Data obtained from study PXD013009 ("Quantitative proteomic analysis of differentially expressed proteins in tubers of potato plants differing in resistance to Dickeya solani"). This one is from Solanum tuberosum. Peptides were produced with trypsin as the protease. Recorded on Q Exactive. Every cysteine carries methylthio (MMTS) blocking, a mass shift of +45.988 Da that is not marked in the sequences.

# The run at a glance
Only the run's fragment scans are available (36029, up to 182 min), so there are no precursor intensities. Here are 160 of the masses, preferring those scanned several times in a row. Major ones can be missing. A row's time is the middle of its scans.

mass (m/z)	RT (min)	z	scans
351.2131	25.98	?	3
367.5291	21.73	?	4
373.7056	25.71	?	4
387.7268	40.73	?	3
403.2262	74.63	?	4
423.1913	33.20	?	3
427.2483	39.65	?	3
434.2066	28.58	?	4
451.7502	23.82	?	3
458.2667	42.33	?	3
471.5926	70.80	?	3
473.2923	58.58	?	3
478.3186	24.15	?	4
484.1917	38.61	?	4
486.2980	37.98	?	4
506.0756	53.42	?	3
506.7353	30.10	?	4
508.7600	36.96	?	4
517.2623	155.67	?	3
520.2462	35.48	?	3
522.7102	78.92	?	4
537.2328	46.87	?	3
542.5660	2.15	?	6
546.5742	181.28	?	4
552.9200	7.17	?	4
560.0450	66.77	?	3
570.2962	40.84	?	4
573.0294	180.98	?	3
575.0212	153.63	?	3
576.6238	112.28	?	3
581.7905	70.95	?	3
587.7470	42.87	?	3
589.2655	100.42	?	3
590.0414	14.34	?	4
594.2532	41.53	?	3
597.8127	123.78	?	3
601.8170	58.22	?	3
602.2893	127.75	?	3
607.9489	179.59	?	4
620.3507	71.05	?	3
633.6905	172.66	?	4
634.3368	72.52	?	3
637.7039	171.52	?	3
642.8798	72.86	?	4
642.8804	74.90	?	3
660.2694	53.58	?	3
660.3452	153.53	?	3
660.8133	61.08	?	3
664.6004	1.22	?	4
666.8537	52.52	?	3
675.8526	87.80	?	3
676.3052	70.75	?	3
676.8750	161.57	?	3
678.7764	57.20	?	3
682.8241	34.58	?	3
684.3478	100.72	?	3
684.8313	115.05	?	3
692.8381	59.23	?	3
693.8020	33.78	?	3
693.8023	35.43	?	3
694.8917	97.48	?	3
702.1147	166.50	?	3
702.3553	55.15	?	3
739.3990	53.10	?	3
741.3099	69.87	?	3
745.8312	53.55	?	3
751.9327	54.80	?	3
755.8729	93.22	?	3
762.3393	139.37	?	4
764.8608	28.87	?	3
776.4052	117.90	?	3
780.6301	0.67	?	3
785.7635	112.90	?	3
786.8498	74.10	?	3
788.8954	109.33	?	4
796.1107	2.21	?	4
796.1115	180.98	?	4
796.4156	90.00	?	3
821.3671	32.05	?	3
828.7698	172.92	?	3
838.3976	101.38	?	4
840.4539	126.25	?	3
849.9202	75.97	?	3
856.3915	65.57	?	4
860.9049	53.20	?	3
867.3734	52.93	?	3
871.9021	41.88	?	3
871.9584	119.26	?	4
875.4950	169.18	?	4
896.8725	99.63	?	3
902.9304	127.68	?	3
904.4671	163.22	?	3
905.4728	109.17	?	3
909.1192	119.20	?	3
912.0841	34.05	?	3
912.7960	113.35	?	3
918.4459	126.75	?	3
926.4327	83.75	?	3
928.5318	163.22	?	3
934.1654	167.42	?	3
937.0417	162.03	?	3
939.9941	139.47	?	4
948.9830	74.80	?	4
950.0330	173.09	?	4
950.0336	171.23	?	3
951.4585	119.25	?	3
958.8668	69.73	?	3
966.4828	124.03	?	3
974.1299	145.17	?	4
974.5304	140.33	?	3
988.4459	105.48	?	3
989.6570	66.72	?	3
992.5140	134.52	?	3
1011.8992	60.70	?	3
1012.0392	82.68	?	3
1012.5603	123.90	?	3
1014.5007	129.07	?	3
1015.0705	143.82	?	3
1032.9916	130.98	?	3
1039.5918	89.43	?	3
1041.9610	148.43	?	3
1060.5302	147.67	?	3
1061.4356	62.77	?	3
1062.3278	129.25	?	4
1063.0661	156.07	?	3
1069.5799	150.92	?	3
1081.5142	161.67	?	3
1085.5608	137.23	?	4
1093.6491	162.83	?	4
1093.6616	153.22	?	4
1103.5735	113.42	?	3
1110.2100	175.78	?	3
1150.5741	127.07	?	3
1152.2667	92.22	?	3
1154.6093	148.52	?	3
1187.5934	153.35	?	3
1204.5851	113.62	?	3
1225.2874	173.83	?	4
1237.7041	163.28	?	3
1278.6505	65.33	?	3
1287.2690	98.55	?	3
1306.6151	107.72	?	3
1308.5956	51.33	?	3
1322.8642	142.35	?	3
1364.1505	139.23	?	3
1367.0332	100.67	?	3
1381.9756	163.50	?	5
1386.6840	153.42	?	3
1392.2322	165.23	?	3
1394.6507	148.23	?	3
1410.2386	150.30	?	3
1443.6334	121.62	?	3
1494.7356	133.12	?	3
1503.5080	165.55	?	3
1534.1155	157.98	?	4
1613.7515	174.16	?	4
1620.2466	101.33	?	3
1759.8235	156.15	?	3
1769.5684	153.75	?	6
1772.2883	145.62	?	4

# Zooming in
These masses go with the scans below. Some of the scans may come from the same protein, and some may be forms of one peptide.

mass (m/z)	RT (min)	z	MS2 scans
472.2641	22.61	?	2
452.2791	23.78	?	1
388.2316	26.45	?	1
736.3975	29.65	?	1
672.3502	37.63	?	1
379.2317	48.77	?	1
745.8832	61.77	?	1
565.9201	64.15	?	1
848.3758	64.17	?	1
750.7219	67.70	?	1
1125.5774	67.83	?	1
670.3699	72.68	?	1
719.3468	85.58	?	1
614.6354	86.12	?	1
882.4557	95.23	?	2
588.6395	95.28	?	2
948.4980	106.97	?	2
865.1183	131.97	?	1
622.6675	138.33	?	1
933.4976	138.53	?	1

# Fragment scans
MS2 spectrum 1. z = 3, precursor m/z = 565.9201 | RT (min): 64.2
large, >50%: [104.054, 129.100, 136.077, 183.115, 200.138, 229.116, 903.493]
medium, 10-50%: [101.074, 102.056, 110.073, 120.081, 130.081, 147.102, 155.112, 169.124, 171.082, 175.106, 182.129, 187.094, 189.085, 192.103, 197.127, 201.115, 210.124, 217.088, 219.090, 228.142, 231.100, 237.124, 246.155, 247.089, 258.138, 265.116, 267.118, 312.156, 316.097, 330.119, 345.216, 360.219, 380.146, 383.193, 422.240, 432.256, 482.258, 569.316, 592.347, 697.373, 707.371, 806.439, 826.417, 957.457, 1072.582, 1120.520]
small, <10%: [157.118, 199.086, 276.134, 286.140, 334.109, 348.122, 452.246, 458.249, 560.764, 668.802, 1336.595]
Interpreted peaks:
m/z 102.056: E immonium
m/z 104.054: M immonium
m/z 110.073: H immonium
m/z 136.077: Y immonium
m/z 229.116: b2
m/z 246.155: y2
m/z 316.097: internal-DMS-H2O
m/z 334.109: internal-DMS
m/z 348.122: internal-MSE
m/z 380.146: internal-SEY
m/z 432.256: y4
m/z 560.764: y9++
m/z 569.316: y5
m/z 668.802: y11++
m/z 697.373: y6
m/z 826.417: y7
m/z 957.457: y8
m/z 1120.520: y9
m/z 1336.595: y11
ID: IDMSEYMEQHSVAR - 0.99

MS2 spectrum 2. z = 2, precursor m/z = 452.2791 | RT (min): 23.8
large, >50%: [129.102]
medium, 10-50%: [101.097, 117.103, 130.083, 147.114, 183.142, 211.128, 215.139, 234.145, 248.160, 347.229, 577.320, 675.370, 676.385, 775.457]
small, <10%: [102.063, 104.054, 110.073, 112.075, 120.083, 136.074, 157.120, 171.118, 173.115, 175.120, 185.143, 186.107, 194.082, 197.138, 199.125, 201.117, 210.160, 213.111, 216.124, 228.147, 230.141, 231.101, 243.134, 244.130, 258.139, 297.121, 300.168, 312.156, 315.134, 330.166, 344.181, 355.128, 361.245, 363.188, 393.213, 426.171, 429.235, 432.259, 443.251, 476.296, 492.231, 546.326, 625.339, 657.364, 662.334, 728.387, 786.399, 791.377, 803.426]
Interpreted peaks:
m/z 129.102: y1-H2O
m/z 147.114: y1
m/z 210.160: b2-H2O
m/z 234.145: y2
m/z 312.156: internal-VTE-H2O
m/z 330.166: internal-VTE
m/z 344.181: internal-TEL
m/z 347.229: y3
m/z 429.235: internal-VVTE
m/z 443.251: internal-VTEL
m/z 577.320: y5
m/z 676.385: y6
m/z 775.457: y7
ID: KVVTELSK - 0.99

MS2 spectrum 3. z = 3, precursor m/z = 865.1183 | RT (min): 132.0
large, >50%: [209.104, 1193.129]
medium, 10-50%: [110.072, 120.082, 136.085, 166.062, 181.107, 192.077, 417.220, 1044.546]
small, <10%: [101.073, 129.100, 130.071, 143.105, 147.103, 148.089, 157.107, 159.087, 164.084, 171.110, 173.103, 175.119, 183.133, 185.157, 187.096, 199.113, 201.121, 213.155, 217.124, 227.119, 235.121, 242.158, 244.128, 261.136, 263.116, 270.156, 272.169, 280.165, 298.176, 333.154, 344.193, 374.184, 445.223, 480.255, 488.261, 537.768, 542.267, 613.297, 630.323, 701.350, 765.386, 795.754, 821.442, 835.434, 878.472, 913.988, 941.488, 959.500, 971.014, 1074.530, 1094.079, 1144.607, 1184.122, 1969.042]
Interpreted peaks:
m/z 110.072: H immonium
m/z 120.082: F immonium
m/z 157.107: y1-H2O
m/z 175.119: y1
m/z 181.107: a2
m/z 209.104: b2
m/z 235.121: internal-HP
m/z 280.165: internal-PTV-H2O
m/z 298.176: internal-PTV
m/z 333.154: internal-FNA
m/z 417.220: y4
m/z 480.255: y9++
m/z 488.261: b5-H2O
m/z 537.768: y10++
m/z 630.323: internal-PTVFNA
m/z 765.386: y14++
m/z 795.754: y22+++
m/z 878.472: y16++
m/z 913.988: y17++
m/z 941.488: y9-H2O
m/z 959.500: y9
m/z 971.014: y18++
m/z 1044.546: y19++
m/z 1074.530: y10
m/z 1094.079: y20++
m/z 1144.607: y21++
m/z 1184.122: y22-H2O++
m/z 1193.129: y22++
ID: AHPTVFNALLQVLDDGRLTDGQGR - 0.99

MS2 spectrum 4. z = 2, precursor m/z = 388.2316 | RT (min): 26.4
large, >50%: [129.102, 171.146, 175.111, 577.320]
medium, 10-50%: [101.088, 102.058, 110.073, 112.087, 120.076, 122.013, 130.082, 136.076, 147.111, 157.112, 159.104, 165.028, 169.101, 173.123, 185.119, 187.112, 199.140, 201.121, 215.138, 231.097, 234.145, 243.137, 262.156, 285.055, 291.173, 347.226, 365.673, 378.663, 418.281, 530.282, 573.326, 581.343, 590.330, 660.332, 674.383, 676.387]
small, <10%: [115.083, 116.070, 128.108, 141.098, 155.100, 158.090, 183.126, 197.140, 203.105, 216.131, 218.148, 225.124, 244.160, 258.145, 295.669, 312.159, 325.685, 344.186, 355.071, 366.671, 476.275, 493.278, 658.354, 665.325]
Compared with scan 2, this peptide measures about 128.10 Da lighter. Shared peaks include that scan's y1, y2, y3, y5 and y6.
Interpreted peaks:
m/z 129.102: y1-H2O
m/z 147.111: y1
m/z 171.146: a2
m/z 199.140: b2
m/z 216.131: y2-H2O
m/z 234.145: y2
m/z 347.226: y3
m/z 476.275: y4
m/z 577.320: y5
m/z 676.387: y6
ID: VVTELSK - 0.99

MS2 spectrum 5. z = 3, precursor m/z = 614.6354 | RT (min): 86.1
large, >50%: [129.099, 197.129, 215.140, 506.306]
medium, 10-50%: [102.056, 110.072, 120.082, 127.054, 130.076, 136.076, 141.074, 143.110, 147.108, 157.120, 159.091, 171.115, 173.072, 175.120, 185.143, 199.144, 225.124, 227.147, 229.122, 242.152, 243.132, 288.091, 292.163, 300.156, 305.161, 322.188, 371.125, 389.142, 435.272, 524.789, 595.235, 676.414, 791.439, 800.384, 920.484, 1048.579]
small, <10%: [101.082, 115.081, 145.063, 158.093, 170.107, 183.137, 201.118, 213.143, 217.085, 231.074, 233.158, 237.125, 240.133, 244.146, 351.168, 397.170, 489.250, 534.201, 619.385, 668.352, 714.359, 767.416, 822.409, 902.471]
Interpreted peaks:
m/z 102.056: a1
m/z 120.082: F immonium
m/z 136.076: Y immonium
m/z 158.093: y1-NH3
m/z 175.120: y1
m/z 215.140: a2
m/z 225.124: b2-H2O
m/z 242.152: internal-GIA
m/z 243.132: b2
m/z 292.163: internal-YK
m/z 300.156: b3
m/z 305.161: y2-NH3
m/z 322.188: y2
m/z 397.170: b4-H2O
m/z 435.272: y3
m/z 506.306: y4
m/z 524.789: y9++
m/z 619.385: y5
m/z 676.414: y6
m/z 714.359: y12++
m/z 791.439: y7
m/z 800.384: y14++
m/z 902.471: y8-H2O
m/z 920.484: y8
m/z 1048.579: y9
ID: ELGDDTYKEDGIALFR - 0.99

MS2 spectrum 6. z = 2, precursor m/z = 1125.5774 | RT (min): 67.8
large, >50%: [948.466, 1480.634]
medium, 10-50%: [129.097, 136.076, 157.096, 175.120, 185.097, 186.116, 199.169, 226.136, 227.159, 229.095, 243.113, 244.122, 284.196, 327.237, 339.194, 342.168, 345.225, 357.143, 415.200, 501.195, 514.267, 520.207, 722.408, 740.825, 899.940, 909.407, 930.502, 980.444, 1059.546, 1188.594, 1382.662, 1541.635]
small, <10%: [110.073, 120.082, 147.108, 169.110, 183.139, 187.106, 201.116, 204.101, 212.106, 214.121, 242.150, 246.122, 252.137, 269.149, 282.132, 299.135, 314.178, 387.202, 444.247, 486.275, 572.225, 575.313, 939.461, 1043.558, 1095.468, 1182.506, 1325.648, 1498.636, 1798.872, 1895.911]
Interpreted peaks:
m/z 110.073: H immonium
m/z 136.076: Y immonium
m/z 175.120: y1
m/z 242.150: internal-IGA
m/z 284.196: b3
m/z 345.225: y3
m/z 415.200: internal-PPGY
m/z 514.267: internal-PPGYV
m/z 575.313: y5
m/z 899.940: y17++
m/z 930.502: y9
m/z 939.461: y18-H2O++
m/z 948.466: y18++
m/z 1059.546: y10
m/z 1188.594: y11
m/z 1325.648: y12
m/z 1382.662: y13
m/z 1798.872: y17
m/z 1895.911: y18
ID: LIGAPPGYVGHEEGGQLTEAVR - 0.99

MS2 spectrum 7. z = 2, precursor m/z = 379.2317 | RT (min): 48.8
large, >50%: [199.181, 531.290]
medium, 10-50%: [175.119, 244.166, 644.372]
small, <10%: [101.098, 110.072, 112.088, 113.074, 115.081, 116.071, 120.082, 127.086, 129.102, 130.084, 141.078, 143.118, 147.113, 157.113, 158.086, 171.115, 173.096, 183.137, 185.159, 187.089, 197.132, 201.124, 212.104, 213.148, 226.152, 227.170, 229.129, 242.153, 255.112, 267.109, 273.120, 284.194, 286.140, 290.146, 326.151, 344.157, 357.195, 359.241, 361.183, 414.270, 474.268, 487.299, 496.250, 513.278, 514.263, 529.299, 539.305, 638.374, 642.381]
Interpreted peaks:
m/z 112.088: R-NH3 immonium
m/z 175.119: y1
m/z 199.181: a2
m/z 273.120: y2-NH3
m/z 284.194: b3
m/z 290.146: y2
m/z 344.157: y3-NH3
m/z 361.183: y3
m/z 474.268: y4
m/z 513.278: y5-H2O
m/z 514.263: y5-NH3
m/z 531.290: y5
m/z 644.372: y6
ID: LIGLADR - 0.95

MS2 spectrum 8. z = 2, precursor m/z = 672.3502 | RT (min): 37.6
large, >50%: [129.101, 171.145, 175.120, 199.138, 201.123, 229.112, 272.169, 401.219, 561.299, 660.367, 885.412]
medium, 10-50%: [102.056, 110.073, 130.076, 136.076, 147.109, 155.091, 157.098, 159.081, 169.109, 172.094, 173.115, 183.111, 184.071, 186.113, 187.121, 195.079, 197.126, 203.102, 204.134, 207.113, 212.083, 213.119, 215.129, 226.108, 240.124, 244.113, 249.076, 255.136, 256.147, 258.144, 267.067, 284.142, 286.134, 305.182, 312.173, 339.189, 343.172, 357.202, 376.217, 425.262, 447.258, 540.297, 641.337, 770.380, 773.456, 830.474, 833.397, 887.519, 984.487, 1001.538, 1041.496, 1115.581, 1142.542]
Interpreted peaks:
m/z 102.056: E immonium
m/z 129.101: y1-H2O
m/z 201.123: a2
m/z 204.134: y2
m/z 305.182: y3
m/z 376.217: y4
m/z 447.258: y5
m/z 561.299: y6
m/z 660.367: y7
m/z 773.456: y8
m/z 830.474: y9
m/z 1001.538: y11
m/z 1115.581: y12
ID: VENNGGLVNAATGK - 0.99

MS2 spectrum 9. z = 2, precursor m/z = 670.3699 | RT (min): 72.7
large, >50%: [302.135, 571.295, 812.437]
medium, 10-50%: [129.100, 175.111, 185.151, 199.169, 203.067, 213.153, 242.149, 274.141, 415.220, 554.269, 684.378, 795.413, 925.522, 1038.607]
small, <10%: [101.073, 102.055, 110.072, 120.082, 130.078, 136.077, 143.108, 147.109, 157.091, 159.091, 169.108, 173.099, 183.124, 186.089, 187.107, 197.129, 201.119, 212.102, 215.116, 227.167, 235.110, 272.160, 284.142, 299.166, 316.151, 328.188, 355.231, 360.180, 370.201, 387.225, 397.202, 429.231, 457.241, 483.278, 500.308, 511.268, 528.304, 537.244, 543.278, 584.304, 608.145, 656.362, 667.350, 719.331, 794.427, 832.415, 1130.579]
Interpreted peaks:
m/z 186.089: internal-GQ
m/z 203.067: b2
m/z 212.102: internal-PN
m/z 242.149: internal-IQ
m/z 274.141: a3
m/z 302.135: b3
m/z 328.188: internal-DVL
m/z 387.225: a4
m/z 415.220: b4
m/z 500.308: a5
m/z 528.304: b5
m/z 554.269: y5-NH3
m/z 571.295: y5
m/z 656.362: b6
m/z 667.350: y6-NH3
m/z 684.378: y6
m/z 795.413: y7-NH3
m/z 812.437: y7
m/z 925.522: y8
m/z 1038.607: y9
ID: SDVLIQLPNGQR - 0.99

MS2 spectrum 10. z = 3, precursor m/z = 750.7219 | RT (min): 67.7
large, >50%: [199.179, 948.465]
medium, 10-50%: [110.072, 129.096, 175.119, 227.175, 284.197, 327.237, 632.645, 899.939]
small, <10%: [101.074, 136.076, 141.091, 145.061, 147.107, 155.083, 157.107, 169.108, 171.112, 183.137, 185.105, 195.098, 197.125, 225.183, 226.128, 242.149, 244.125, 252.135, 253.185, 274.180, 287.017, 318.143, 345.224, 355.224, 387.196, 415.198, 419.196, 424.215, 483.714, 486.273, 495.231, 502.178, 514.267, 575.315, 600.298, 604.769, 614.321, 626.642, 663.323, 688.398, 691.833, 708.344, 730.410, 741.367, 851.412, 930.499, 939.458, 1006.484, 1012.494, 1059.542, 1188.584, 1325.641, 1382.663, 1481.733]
Same neutral mass as scan 6, in a different charge state and at about the same time. The peaks in common include that scan's y5, y9, y10, y11, y12, y13, y17++ and y18++.
Interpreted peaks:
m/z 110.072: H immonium
m/z 136.076: Y immonium
m/z 157.107: y1-H2O
m/z 171.112: internal-IG
m/z 175.119: y1
m/z 199.179: a2
m/z 227.175: b2
m/z 242.149: internal-QL
m/z 252.135: internal-PPG
m/z 284.197: b3
m/z 318.143: internal-PGY
m/z 345.224: y3
m/z 415.198: internal-PPGY
m/z 514.267: internal-PPGYV
m/z 575.315: y5
m/z 663.323: y12++
m/z 688.398: y6
m/z 691.833: y13++
m/z 741.367: y14++
m/z 851.412: y16++
m/z 899.939: y17++
m/z 930.499: y9
m/z 939.458: y18-H2O++
m/z 948.465: y18++
m/z 1012.494: y20++
m/z 1059.542: y10
m/z 1188.584: y11
m/z 1325.641: y12
m/z 1382.663: y13
m/z 1481.733: y14
ID: LIGAPPGYVGHEEGGQLTEAVR - 0.99

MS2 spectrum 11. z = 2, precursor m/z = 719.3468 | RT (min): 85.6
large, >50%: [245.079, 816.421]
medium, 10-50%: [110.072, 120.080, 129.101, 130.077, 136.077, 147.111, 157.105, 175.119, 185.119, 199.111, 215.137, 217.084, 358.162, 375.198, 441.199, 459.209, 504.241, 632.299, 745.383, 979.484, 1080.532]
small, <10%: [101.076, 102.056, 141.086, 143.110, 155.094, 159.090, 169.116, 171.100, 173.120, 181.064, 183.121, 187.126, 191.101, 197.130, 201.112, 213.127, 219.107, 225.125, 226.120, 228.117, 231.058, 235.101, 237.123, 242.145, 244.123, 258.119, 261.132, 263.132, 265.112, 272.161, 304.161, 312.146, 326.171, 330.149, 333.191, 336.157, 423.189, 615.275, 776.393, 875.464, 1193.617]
Interpreted peaks:
m/z 102.056: E immonium
m/z 136.077: Y immonium
m/z 175.119: y1
m/z 217.084: a2
m/z 245.079: b2
m/z 304.161: y2
m/z 336.157: internal-TYA
m/z 358.162: b3
m/z 375.198: y3
m/z 441.199: b4-H2O
m/z 459.209: b4
m/z 504.241: y4
m/z 615.275: y5-NH3
m/z 632.299: y5
m/z 745.383: y6
m/z 816.421: y7
m/z 979.484: y8
m/z 1080.532: y9
m/z 1193.617: y10
ID: DELTYALQEAER - 0.99

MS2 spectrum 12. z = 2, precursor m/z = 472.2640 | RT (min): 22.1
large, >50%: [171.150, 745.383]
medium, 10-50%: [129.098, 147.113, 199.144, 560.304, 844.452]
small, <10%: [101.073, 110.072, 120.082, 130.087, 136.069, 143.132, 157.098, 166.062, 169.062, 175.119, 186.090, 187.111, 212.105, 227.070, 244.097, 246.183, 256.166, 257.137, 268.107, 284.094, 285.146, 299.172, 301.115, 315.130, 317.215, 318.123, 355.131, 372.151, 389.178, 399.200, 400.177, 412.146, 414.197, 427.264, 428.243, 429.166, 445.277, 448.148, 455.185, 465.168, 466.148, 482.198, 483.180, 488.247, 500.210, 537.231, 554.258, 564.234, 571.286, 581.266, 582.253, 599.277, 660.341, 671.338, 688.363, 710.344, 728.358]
Interpreted peaks:
m/z 130.087: y1-NH3
m/z 147.113: y1
m/z 157.098: internal-VG
m/z 171.150: a2
m/z 199.144: b2
m/z 246.183: y2
m/z 256.166: b3
m/z 299.172: internal-QAV
m/z 301.115: internal-GQD
m/z 315.130: internal-DQA
m/z 317.215: y3
m/z 372.151: internal-QDQ
m/z 414.197: internal-DQAV
m/z 427.264: y4-H2O
m/z 445.277: y4
m/z 560.304: y5
m/z 671.338: y6-NH3
m/z 688.363: y6
m/z 728.358: y7-NH3
m/z 745.383: y7
m/z 844.452: y8
ID: VVGQDQAVK - 0.99

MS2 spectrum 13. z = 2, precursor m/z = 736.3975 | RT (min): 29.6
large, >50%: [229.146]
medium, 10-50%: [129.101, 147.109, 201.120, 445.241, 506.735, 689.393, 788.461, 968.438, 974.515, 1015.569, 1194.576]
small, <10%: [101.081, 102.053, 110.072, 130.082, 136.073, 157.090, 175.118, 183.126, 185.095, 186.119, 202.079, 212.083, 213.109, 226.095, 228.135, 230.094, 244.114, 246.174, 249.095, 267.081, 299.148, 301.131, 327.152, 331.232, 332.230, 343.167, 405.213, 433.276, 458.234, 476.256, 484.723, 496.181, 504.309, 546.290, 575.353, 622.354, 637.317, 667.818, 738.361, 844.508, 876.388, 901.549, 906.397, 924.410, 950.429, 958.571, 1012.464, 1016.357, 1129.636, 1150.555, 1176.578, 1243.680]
Against scan 8, this peptide measures about 128.09 Da heavier. Moved by the same mass: scan 8's y2 to 332.230 (y3 here), y3 to 433.276 (y4 here), y4 to 504.309 (y5 here), y5 to 575.353 (y6 here), y6 to 689.393 (y7 here).
Interpreted peaks:
m/z 201.120: a2
m/z 228.135: internal-GGL
m/z 332.230: y3
m/z 343.167: b3
m/z 433.276: y4
m/z 504.309: y5
m/z 575.353: y6
m/z 689.393: y7
m/z 788.461: y8
m/z 901.549: y9
m/z 958.571: y10
m/z 1129.636: y12
m/z 1243.680: y13
ID: VENNGGLVNAATGKK - 0.99

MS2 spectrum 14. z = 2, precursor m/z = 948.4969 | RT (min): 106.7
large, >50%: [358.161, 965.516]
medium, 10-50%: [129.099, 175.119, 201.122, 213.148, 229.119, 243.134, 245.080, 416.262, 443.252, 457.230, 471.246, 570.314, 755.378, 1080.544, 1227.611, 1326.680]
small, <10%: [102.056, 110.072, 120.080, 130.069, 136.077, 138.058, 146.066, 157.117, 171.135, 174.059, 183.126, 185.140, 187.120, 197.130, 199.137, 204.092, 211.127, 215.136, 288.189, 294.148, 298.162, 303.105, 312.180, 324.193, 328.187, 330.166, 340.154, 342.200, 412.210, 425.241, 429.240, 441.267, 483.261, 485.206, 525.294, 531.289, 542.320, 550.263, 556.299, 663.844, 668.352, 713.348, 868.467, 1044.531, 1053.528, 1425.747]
Interpreted peaks:
m/z 102.056: E immonium
m/z 110.072: H immonium
m/z 120.080: F immonium
m/z 175.119: y1
m/z 201.122: a2
m/z 229.119: b2
m/z 243.134: internal-EI
m/z 324.193: internal-EIV-H2O
m/z 330.166: a3
m/z 340.154: b3-H2O
m/z 342.200: internal-EIV
m/z 358.161: b3
m/z 416.262: y3
m/z 441.267: internal-EIVV
m/z 443.252: a4
m/z 457.230: internal-DEIV
m/z 471.246: b4
m/z 483.261: y8++
m/z 531.289: y4
m/z 542.320: a5
m/z 550.263: internal-PLSHD
m/z 570.314: b5
m/z 663.844: y11++
m/z 668.352: y5
m/z 755.378: y6
m/z 868.467: y7
m/z 965.516: y8
m/z 1080.544: y9
m/z 1227.611: y10
m/z 1326.680: y11
m/z 1425.747: y12
ID: LDEIVVFDPLSHDQLR - 0.99

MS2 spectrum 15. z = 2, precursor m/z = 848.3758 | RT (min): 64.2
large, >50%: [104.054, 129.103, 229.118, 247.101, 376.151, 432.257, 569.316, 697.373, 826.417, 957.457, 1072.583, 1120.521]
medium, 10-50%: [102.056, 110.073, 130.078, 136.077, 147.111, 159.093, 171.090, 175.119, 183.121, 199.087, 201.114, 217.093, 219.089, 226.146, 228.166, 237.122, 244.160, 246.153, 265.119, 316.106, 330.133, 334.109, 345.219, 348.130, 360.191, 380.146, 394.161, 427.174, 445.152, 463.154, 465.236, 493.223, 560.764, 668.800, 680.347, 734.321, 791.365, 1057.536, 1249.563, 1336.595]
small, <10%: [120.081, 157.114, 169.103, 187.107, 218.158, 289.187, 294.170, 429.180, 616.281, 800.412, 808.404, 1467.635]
The same neutral mass as scan 1, at another charge and at about the same time. Recurring here: that scan's y5, y6, y7, y8, y9, y9++, y11 and y11++.
Interpreted peaks:
m/z 102.056: E immonium
m/z 104.054: M immonium
m/z 110.073: H immonium
m/z 136.077: Y immonium
m/z 175.119: y1
m/z 187.107: internal-SV
m/z 229.118: b2
m/z 246.153: y2
m/z 334.109: internal-DMS
m/z 380.146: internal-SEY
m/z 429.180: b4-H2O
m/z 432.257: y4
m/z 560.764: y9++
m/z 569.316: y5
m/z 616.281: y10-H2O++
m/z 668.800: y11++
m/z 680.347: y6-NH3
m/z 697.373: y6
m/z 734.321: y12++
m/z 808.404: y7-H2O
m/z 826.417: y7
m/z 957.457: y8
m/z 1120.521: y9
m/z 1249.563: y10
m/z 1336.595: y11
m/z 1467.635: y12
ID: IDMSEYMEQHSVAR - 0.99

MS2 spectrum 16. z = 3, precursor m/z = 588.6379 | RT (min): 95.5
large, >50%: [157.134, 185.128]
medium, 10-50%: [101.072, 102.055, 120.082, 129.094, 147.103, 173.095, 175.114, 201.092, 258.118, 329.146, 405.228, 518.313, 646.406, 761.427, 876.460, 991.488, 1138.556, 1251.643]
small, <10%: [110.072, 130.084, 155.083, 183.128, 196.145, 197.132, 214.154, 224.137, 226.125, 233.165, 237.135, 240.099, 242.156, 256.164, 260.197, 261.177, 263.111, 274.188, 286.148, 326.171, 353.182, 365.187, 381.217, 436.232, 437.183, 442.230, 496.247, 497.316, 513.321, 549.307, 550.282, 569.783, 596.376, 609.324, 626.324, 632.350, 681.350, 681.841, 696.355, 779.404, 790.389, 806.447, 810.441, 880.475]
Interpreted peaks:
m/z 101.072: Q immonium
m/z 102.055: E immonium
m/z 120.082: F immonium
m/z 157.134: a2
m/z 185.128: b2
m/z 256.164: b3
m/z 274.188: y2
m/z 329.146: internal-AEQ
m/z 381.217: y6++
m/z 405.228: y3
m/z 442.230: internal-LAEQ
m/z 496.247: y8++
m/z 518.313: y4
m/z 569.783: y9++
m/z 609.324: b6-NH3
m/z 626.324: y10++
m/z 646.406: y5
m/z 681.350: y11-H2O++
m/z 681.841: y11-NH3++
m/z 761.427: y6
m/z 790.389: y13++
m/z 876.460: y7
m/z 991.488: y8
m/z 1138.556: y9
m/z 1251.643: y10
ID: ALAEQLFDDDKLMVR - 0.99

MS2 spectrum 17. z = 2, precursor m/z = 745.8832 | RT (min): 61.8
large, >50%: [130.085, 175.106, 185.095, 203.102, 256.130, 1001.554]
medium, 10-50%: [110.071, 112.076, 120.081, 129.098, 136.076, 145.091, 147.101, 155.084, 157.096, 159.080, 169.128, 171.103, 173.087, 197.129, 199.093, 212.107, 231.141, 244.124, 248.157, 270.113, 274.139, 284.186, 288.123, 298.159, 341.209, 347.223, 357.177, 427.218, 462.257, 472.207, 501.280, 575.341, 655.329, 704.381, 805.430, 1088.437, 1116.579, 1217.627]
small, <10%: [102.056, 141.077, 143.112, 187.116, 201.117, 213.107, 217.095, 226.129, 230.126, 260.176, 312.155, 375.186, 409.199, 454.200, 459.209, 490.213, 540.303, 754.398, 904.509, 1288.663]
Interpreted peaks:
m/z 102.056: E immonium
m/z 130.085: y1-NH3
m/z 175.106: a2
m/z 185.095: b2-H2O
m/z 197.129: internal-PV
m/z 203.102: b2
m/z 248.157: y2
m/z 256.130: b3-H2O
m/z 274.139: b3
m/z 312.155: internal-DPV
m/z 347.223: y3
m/z 357.177: b4-H2O
m/z 375.186: b4
m/z 427.218: internal-PVTE
m/z 459.209: internal-TEID
m/z 462.257: y4
m/z 472.207: b5-H2O
m/z 490.213: b5
m/z 501.280: y9++
m/z 540.303: internal-PVTEI
m/z 575.341: y5
m/z 655.329: internal-PVTEID
m/z 704.381: y6
m/z 805.430: y7
m/z 904.509: y8
m/z 1001.554: y9
m/z 1116.579: y10
m/z 1217.627: y11
m/z 1288.663: y12
ID: TTATDPVTEIDVTK - 0.99

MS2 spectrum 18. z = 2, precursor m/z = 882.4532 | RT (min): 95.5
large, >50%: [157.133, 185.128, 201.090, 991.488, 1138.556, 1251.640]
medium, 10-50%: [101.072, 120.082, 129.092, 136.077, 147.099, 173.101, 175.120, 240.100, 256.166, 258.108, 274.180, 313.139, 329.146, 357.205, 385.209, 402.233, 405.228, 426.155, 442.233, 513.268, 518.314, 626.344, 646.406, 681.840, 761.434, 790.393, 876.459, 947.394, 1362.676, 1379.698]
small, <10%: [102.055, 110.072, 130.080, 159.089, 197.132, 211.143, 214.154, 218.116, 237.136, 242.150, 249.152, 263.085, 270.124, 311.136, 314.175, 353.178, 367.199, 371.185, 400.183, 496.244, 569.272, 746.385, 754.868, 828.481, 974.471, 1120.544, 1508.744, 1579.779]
The same neutral mass as scan 16, at another charge and at about the same time. The peaks in common include that scan's y5, y6, y7, y8, y8++, y9, y10 and y13++.
Interpreted peaks:
m/z 101.072: Q immonium
m/z 102.055: E immonium
m/z 120.082: F immonium
m/z 157.133: a2
m/z 175.120: y1
m/z 185.128: b2
m/z 214.154: internal-QL-CO
m/z 240.100: internal-EQ-H2O
m/z 242.150: internal-QL
m/z 256.166: b3
m/z 258.108: internal-EQ
m/z 311.136: internal-AEQ-H2O
m/z 329.146: internal-AEQ
m/z 367.199: b4-H2O
m/z 385.209: b4
m/z 405.228: y3
m/z 442.233: internal-LAEQ
m/z 496.244: y8++
m/z 513.268: b5
m/z 518.314: y4
m/z 646.406: y5
m/z 681.840: y11-NH3++
m/z 754.868: y12++
m/z 761.434: y6
m/z 790.393: y13++
m/z 876.459: y7
m/z 991.488: y8
m/z 1120.544: y9-H2O
m/z 1138.556: y9
m/z 1251.640: y10
m/z 1362.676: y11-NH3
m/z 1379.698: y11
m/z 1508.744: y12
m/z 1579.779: y13
ID: ALAEQLFDDDKLMVR - 0.99

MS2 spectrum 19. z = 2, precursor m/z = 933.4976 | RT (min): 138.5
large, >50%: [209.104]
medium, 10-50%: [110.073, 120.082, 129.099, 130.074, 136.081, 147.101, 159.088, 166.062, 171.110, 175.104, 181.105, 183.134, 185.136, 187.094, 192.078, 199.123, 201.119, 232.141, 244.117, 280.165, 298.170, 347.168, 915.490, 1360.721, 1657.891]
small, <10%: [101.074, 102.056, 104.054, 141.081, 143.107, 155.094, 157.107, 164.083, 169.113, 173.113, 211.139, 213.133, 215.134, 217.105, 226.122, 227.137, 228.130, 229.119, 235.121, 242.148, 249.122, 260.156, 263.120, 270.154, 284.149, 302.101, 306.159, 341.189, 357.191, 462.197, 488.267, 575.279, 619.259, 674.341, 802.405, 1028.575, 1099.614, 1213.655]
Compared with scan 3, this peptide measures about 727.35 Da lighter. Recurring here: that scan's b2. Shifted by that mass: scan 3's y9 to 232.141 (y2 here), y10 to 347.168 (y3 here).
Interpreted peaks:
m/z 110.073: H immonium
m/z 120.082: F immonium
m/z 157.107: y1-H2O
m/z 181.105: a2
m/z 209.104: b2
m/z 229.119: internal-LD
m/z 232.141: y2
m/z 235.121: internal-HP
m/z 242.148: internal-LQ
m/z 306.159: b3
m/z 347.168: y3
m/z 462.197: y4
m/z 488.267: b5-H2O
m/z 575.279: y5
m/z 674.341: y6
m/z 802.405: y7
m/z 915.490: y8
m/z 1028.575: y9
m/z 1099.614: y10
m/z 1213.655: y11
m/z 1360.721: y12
m/z 1657.891: y15
ID: AHPTVFNALLQVLDDGR - 0.99

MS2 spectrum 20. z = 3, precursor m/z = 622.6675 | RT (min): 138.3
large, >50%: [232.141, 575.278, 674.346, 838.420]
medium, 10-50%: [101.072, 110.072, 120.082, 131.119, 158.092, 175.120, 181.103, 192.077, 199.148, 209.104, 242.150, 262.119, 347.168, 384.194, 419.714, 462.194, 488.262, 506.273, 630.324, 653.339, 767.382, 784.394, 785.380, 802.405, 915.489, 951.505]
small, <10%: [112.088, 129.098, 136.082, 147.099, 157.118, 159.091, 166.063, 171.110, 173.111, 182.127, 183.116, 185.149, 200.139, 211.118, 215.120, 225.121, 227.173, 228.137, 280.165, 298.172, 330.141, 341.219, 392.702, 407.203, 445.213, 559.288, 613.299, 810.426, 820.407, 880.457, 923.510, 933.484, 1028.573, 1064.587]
The same neutral mass as scan 19, at another charge and at about the same time. Recurring here: that scan's y2, y3, y4, y5, y6, y7, y8 and y9.
Interpreted peaks:
m/z 101.072: Q immonium
m/z 110.072: H immonium
m/z 112.088: R-NH3 immonium
m/z 120.082: F immonium
m/z 158.092: y1-NH3
m/z 175.120: y1
m/z 209.104: b2
m/z 227.173: internal-LL
m/z 232.141: y2
m/z 242.150: internal-LQ
m/z 262.119: internal-FN
m/z 330.141: y3-NH3
m/z 341.219: internal-LQV
m/z 347.168: y3
m/z 384.194: b7++
m/z 392.702: y7-H2O++
m/z 407.203: b4
m/z 419.714: b8++
m/z 462.194: y4
m/z 488.262: b5-H2O
m/z 506.273: b5
m/z 559.288: internal-PTVFN
m/z 575.278: y5
m/z 630.324: internal-PTVFNA
m/z 653.339: b6
m/z 674.346: y6
m/z 767.382: b7
m/z 784.394: y7-H2O
m/z 785.380: y7-NH3
m/z 802.405: y7
m/z 810.426: a8
m/z 820.407: b8-H2O
m/z 838.420: b8
m/z 915.489: y8
m/z 923.510: a9
m/z 933.484: b9-H2O
m/z 951.505: b9
m/z 1028.573: y9
m/z 1064.587: b10
ID: AHPTVFNALLQVLDDGR - 0.99

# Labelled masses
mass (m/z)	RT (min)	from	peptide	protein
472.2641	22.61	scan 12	VVGQDQAVK	101 kDa heat shock protein (M1CAJ2)
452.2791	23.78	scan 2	KVVTELSK	101 kDa heat shock protein (M1CAJ2)
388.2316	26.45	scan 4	VVTELSK	101 kDa heat shock protein (M1CAJ2)
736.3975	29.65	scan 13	VENNGGLVNAATGKK	101 kDa heat shock protein (M1CAJ2)
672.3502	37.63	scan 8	VENNGGLVNAATGK	101 kDa heat shock protein (M1CAJ2)
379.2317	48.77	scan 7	LIGLADR	101 kDa heat shock protein (M1CAJ2)
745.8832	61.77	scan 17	TTATDPVTEIDVTK	HP domain-containing protein (A0ABQ7VTN3)
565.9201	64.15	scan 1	IDMSEYMEQHSVAR	101 kDa heat shock protein (M1CAJ2)
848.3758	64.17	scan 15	IDMSEYMEQHSVAR	101 kDa heat shock protein (M1CAJ2)
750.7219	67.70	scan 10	LIGAPPGYVGHEEGGQLTEAVR	101 kDa heat shock protein (M1CAJ2)
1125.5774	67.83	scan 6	LIGAPPGYVGHEEGGQLTEAVR	101 kDa heat shock protein (M1CAJ2)
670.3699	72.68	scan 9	SDVLIQLPNGQR	101 kDa heat shock protein (M1CAJ2)
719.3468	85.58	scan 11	DELTYALQEAER	101 kDa heat shock protein (M1CAJ2)
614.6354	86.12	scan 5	ELGDDTYKEDGIALFR	HP domain-containing protein (A0ABQ7VTN3)
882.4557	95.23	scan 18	ALAEQLFDDDKLMVR	101 kDa heat shock protein (M1CAJ2)
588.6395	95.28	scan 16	ALAEQLFDDDKLMVR	101 kDa heat shock protein (M1CAJ2)
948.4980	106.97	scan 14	LDEIVVFDPLSHDQLR	101 kDa heat shock protein (M1CAJ2)
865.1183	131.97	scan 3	AHPTVFNALLQVLDDGRLTDGQGR	101 kDa heat shock protein (M1CAJ2)
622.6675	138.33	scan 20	AHPTVFNALLQVLDDGR	101 kDa heat shock protein (M1CAJ2)
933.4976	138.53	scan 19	AHPTVFNALLQVLDDGR	101 kDa heat shock protein (M1CAJ2)

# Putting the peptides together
- Scans 1, 2, 3, 4, 6, 7, 8, 9, 10, 11, 12, 13, 14, 15, 16, 18, 19 and 20: 14 peptides of 101 kDa heat shock protein (LOC102577597, M1CAJ2). These scans cover residues 482-493, 560-566, 571-579, 618-668, 683-706, 759-774, 826-833 and 861-887 of its 912 residues.
- Scans 5 and 17: 2 peptides of HP domain-containing protein (KY290_015794, A0ABQ7VTN3). These scans cover residues 513-528 and 926-939 of its 1001 residues.